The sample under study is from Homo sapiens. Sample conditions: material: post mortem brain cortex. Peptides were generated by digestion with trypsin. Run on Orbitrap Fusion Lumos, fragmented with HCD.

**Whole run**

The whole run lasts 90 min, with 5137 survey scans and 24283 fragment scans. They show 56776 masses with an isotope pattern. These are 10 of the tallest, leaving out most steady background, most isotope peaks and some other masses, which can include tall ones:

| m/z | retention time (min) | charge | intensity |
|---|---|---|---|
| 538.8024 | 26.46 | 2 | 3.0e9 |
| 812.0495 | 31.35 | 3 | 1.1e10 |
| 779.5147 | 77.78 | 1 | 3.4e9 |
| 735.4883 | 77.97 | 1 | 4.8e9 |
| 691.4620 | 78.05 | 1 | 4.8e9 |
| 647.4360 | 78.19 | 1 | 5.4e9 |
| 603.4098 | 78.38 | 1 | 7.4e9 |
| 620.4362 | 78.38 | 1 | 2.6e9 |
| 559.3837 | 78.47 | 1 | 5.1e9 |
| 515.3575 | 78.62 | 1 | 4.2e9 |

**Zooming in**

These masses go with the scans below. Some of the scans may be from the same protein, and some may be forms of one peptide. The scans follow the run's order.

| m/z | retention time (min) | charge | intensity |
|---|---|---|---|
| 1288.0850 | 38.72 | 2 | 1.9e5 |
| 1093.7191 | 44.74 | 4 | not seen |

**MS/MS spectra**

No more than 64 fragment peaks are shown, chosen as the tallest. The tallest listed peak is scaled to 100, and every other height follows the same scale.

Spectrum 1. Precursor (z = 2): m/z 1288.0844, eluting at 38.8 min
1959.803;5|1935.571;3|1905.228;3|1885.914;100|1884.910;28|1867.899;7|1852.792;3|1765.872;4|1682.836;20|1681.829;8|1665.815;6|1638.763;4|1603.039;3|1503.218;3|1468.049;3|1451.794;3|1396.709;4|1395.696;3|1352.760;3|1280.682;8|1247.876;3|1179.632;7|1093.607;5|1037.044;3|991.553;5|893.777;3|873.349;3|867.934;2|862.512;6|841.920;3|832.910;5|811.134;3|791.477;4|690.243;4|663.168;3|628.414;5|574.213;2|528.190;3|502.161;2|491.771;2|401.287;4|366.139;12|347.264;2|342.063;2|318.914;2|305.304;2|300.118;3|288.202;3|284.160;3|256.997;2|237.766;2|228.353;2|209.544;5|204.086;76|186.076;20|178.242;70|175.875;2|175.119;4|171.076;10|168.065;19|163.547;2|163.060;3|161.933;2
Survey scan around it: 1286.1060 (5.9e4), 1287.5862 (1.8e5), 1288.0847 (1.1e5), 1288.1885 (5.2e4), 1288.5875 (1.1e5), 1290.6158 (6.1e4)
Assignments: 175.119: y1 | 288.202: y2 | 401.287: y3 | 628.414: y5 | 791.477: y6 | 862.512: y7 | 991.553: y8 | 1179.632: y10 | 1280.682: y11 | 1395.696: y12 | 873.349: b9-H2O | 168.065: HexNAc-2H2O | 186.076: HexNAc-H2O | 204.086: HexNAc | 366.139: HexHexNAc | 528.190: Hex2HexNAc | 1681.829: Y0 | 1884.910: Y1 | 1396.709: y12 13C | 1682.836: Y0 13C | 1885.914: Y1 13C
Suggested sequence: TAN[+892.3172]DTSTEAYNLLLR at M+1 (90%)
Source protein: Laminin subunit gamma-1 (LAMC1, P11047)

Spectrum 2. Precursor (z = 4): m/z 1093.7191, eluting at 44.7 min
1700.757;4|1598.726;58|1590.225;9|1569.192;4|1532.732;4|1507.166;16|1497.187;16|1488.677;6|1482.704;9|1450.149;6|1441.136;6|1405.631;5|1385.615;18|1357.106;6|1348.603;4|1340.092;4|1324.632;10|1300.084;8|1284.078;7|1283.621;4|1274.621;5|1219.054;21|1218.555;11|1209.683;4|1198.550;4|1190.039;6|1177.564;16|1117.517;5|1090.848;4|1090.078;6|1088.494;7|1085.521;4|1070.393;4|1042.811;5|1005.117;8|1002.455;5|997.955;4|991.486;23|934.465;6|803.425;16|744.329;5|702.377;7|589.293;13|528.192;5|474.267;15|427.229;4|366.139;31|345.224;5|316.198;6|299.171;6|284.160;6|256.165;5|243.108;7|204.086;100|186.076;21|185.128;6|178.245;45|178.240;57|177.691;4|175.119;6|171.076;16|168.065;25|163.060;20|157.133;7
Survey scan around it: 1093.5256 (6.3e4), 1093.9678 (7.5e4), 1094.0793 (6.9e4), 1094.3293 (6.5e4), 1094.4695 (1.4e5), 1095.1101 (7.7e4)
Assignments: none made
Suggested sequence: unidentified

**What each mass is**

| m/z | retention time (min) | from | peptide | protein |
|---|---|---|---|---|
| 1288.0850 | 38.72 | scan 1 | TAN[+892.3172]DTSTEAYNLLLR at M+1 | LAMC1 |
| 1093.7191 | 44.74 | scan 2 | no label | - |